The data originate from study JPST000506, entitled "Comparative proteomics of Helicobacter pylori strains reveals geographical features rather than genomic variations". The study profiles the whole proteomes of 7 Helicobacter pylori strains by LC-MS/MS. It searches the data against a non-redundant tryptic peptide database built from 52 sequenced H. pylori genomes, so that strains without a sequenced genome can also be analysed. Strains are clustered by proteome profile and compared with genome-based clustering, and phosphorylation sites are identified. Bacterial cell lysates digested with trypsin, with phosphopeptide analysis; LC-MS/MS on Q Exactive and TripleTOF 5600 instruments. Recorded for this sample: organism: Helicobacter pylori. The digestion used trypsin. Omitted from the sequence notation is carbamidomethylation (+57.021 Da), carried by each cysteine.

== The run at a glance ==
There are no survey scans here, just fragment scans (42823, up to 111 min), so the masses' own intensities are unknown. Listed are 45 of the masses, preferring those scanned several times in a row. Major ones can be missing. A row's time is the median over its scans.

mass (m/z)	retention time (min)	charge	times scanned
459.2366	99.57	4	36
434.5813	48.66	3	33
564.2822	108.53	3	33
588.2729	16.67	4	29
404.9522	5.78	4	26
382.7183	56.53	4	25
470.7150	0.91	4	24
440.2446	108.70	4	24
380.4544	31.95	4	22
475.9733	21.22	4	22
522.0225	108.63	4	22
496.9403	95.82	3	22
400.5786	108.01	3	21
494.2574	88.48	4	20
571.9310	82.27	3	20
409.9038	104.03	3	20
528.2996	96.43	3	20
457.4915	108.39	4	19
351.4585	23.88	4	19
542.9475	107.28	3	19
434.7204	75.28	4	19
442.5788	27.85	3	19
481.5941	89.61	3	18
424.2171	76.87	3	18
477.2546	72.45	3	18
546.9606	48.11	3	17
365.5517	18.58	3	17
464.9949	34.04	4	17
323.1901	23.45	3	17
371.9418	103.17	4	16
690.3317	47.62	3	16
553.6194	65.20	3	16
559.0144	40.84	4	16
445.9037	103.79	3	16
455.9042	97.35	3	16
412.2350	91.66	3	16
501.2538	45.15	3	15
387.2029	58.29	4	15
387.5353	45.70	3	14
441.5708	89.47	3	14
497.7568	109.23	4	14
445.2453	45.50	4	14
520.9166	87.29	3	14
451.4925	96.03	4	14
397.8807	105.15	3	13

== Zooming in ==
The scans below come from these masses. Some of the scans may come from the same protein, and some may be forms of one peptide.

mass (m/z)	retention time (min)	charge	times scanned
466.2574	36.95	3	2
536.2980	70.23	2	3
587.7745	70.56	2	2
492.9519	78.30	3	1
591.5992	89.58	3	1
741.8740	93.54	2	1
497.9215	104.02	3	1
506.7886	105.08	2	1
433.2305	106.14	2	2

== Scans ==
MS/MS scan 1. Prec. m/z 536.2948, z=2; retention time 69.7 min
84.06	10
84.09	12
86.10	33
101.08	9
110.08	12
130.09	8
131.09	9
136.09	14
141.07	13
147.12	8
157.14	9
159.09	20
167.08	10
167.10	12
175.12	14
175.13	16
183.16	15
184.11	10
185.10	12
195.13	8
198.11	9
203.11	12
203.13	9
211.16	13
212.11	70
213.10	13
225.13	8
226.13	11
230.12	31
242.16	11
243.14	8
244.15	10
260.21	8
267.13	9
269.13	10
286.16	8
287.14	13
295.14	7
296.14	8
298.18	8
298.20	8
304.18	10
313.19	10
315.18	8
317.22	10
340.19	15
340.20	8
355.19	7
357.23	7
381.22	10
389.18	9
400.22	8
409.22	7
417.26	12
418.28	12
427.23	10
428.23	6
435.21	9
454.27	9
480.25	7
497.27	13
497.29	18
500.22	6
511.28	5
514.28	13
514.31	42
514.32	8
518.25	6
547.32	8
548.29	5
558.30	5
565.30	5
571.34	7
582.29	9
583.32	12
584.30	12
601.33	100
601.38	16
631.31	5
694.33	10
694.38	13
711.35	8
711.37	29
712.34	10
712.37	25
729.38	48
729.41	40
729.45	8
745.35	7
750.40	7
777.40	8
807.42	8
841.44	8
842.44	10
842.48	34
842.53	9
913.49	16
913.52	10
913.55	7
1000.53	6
Marked peaks: y1 175.12, int SPL 298.18, int PLE 340.19, y3-NH3 400.22, y4-NH3 497.27, y4 514.31, b6 558.30, y5-H2O 583.32, y5-NH3 584.30, y5 601.33, y6-H2O 711.37, y6-NH3 712.37, y6 729.38, b8-H2O 750.40, y7 842.48, y8 913.52, y9 1000.53
Sequences that fit:
1. ASALQSPLER, 99%

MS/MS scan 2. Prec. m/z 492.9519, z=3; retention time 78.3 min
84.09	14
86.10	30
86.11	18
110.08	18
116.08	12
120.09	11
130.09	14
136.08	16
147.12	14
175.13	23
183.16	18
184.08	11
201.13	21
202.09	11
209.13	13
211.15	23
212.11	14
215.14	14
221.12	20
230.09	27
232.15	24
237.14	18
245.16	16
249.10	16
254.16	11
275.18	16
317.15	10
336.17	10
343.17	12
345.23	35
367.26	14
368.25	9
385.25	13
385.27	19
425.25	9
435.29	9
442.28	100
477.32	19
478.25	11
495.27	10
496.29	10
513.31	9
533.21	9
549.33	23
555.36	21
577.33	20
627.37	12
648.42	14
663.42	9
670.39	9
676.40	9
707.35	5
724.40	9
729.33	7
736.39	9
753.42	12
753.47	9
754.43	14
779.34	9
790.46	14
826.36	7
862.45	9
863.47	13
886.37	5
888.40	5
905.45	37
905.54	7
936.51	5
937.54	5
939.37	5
Marked peaks: b4-NH3++ 232.15, b2 254.16, y3 385.25, y4-NH3 496.29, y4 513.31, y6 724.40, b7-NH3 736.39, b7 753.42
Sequences that fit:
1. RPILTGDPNQPIR, 60%

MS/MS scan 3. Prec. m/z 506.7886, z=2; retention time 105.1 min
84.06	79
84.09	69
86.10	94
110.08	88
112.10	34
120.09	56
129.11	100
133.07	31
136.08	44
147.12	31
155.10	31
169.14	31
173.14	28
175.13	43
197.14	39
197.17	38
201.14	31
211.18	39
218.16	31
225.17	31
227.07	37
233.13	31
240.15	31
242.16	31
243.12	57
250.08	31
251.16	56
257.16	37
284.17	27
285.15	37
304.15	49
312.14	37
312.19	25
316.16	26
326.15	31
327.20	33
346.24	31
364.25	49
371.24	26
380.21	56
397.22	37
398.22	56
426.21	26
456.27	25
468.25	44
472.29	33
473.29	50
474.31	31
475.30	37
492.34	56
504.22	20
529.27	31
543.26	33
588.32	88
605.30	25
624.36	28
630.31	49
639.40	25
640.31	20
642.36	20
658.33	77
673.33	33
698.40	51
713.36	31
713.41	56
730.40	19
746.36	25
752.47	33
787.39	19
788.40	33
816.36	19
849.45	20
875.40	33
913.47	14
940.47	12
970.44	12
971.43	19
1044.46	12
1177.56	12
Marked peaks: no assignments
Sequences that fit: unassigned

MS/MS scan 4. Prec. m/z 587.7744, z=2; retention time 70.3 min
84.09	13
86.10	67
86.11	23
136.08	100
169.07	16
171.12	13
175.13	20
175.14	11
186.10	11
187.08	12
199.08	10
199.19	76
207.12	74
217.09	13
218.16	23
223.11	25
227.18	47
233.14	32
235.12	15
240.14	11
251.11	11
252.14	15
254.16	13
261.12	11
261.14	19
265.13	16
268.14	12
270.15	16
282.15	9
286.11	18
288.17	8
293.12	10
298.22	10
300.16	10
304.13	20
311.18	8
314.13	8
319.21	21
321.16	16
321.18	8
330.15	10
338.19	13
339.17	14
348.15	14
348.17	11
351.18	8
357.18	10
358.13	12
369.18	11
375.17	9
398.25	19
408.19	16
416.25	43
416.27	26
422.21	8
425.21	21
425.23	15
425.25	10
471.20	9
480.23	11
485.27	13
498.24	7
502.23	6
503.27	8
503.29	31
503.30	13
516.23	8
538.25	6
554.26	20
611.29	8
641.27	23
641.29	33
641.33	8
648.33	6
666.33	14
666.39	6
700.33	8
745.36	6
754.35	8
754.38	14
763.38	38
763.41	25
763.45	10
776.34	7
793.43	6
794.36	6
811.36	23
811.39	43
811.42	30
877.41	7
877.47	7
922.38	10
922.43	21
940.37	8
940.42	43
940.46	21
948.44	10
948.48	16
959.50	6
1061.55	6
Marked peaks: y2-NH3 321.16, y2 338.19, y6-NH3++ 369.18, y3-NH3 408.19, y3 425.21, y4 554.26, y5 641.29, y6 754.38, y7-NH3 794.36, y7 811.39, y8-H2O 922.43, y8 940.42
Sequences that fit:
1. AYEGLSESYR, 90%

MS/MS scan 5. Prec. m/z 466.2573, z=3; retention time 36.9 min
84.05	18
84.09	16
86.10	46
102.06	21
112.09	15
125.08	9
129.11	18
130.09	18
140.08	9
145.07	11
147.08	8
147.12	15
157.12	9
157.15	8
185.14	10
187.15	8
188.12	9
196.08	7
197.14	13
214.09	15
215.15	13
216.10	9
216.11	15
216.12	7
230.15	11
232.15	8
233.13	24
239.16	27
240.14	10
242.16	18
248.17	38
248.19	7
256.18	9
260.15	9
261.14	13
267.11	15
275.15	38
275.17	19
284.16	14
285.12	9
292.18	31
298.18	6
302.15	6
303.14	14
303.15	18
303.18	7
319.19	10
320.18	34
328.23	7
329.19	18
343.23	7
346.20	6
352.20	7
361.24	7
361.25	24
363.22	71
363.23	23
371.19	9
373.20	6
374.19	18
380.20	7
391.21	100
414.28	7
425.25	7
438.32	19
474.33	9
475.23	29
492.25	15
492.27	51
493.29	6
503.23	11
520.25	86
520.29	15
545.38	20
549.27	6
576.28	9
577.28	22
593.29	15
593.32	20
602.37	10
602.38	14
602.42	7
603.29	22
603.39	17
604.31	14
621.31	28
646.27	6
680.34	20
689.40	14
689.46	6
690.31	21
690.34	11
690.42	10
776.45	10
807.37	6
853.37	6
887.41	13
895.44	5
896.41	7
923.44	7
Marked peaks: y2-H2O 230.15, y2 248.17, a2 292.18, b5-H2O++ 302.15, b2-NH3 303.15, b2 320.18, int LLT 328.23, int SGAL 329.19, y3-H2O 343.23, y3 361.25, a3 363.22, b3-H2O 373.20, b3-NH3 374.19, b3 391.21, y4 474.33, b4-NH3 503.23, b4 520.25, y5 545.38, y6 602.38, b5-H2O 603.29, b5 621.31, b6-H2O 690.31, y8 776.45, b9 923.44
Sequences that fit:
1. RYAETSSGALLTK, 90%

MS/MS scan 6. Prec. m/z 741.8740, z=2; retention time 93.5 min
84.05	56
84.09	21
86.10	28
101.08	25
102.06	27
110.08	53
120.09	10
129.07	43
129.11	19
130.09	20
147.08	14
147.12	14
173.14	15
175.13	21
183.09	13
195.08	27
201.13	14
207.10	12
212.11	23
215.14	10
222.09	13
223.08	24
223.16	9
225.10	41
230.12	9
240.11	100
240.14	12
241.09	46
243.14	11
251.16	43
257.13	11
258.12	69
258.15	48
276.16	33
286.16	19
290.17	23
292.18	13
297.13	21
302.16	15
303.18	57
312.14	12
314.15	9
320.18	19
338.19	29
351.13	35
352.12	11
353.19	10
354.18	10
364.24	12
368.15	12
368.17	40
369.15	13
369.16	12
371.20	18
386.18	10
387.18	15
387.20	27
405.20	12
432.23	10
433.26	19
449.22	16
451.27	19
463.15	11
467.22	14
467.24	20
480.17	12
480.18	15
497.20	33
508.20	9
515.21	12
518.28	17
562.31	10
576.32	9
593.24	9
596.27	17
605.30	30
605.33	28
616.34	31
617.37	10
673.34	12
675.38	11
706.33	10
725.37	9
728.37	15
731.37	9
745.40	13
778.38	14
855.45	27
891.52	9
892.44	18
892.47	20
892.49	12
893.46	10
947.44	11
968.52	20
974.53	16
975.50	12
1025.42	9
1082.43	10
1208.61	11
Marked peaks: b3-H2O 368.15, y3-H2O 387.18, y3 405.20, b4-H2O 497.20, b4 515.21, y4 518.28, y5 605.30, y7 855.45, b8-H2O 947.44, y8 968.52, y10-NH3 1208.61
Sequences that fit:
1. EQQEILHSIEEK, 90%

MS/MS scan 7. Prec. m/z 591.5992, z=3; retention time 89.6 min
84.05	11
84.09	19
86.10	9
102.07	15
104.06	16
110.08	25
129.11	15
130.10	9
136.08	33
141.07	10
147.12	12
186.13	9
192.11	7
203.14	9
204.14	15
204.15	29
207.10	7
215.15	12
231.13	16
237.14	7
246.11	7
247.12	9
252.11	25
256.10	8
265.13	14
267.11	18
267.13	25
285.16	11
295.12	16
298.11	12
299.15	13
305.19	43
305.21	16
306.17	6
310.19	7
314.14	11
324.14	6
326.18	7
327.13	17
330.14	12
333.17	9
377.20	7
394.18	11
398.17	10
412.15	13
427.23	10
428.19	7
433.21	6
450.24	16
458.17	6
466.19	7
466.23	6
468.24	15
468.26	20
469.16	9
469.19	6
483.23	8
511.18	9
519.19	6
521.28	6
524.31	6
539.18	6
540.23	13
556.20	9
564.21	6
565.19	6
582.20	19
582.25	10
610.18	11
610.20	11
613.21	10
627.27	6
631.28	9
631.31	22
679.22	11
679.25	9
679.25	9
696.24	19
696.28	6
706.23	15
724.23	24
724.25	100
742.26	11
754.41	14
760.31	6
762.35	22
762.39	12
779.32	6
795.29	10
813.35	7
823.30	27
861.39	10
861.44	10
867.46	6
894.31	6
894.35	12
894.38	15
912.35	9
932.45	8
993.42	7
Marked peaks: y2 204.14, a3 246.11, y4-H2O 450.24, b6-H2O 610.20, y5 631.31, b7-H2O 724.25, b7 742.26, y6 762.35, b9-H2O 894.35, y8 932.45, b10-H2O 993.42
Sequences that fit:
1. EGSGCHNVAVMYYTGK, 90%

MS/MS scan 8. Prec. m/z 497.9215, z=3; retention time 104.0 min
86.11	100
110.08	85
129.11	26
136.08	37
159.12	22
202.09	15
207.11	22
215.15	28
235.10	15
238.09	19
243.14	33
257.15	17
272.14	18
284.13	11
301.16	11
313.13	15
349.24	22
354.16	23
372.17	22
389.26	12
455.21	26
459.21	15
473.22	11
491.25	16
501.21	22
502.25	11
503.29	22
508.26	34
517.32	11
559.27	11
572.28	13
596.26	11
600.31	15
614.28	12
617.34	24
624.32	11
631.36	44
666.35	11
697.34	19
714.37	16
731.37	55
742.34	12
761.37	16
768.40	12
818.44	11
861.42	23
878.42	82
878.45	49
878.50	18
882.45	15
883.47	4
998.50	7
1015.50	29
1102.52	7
Marked peaks: y4-H2O++ 243.14, b6-H2O++ 372.17, y4 503.29, y8++ 508.26, y5-NH3 600.31, b5 614.28, y5 617.34, y6 731.37, b6 761.37, y7-NH3 861.42, y7 878.45, y8-NH3 998.50, y8 1015.50
Sequences that fit:
1. LEAYHFNNTLNR, 90%

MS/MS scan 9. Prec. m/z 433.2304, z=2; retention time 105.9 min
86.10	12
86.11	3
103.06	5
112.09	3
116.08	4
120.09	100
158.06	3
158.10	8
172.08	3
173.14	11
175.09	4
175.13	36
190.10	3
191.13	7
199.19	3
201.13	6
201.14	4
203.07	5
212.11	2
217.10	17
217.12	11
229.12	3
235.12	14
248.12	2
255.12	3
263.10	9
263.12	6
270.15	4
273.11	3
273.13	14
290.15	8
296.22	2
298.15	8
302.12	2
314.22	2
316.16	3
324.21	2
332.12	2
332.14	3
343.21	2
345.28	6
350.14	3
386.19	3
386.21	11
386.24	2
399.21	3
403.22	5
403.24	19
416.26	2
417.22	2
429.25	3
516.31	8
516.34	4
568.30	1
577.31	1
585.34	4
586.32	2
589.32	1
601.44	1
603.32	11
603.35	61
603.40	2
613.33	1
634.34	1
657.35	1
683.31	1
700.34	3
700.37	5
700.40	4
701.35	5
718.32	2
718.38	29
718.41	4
Marked peaks: b2 263.10, y2 290.15, b3-H2O 332.12, b3 350.14, y3-NH3 386.21, y3 403.24, y4 516.31, y5-H2O 585.34, y5-NH3 586.32, y5 603.35, y6-H2O 700.37, y6-NH3 701.35, y6 718.38
Sequences that fit:
1. FDSILDR, 90%

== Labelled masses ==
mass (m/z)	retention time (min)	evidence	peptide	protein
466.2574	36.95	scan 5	RYAETSSGALLTK	nhaA
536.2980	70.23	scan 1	ASALQSPLER	nhaA
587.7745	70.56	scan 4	AYEGLSESYR	beta-lactamase (A0AAX0RJ77)
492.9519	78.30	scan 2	RPILTGDPNQPIR (uncertain)	lptD, if the peptide is right
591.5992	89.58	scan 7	EGSGCHNVAVMYYTGK	Beta-lactamase (A0AAE7P5W5)
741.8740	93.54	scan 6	EQQEILHSIEEK	nhaA
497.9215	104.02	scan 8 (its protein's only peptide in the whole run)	LEAYHFNNTLNR	HaeIII family restriction endonuclease (A0AAE7P6F2) (rests on one peptide)
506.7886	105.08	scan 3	unknown	-
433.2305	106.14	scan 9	FDSILDR	a variant or close relative of NFACT protein RNA binding domain-containing protein (A0AAD1G399)

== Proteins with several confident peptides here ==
- Scans 1, 5 and 6: 3 peptides of Na(+)/H(+) antiporter NhaA (nhaA, A0A7G1HLE0). These scans cover residues 275-309 of its 449 residues.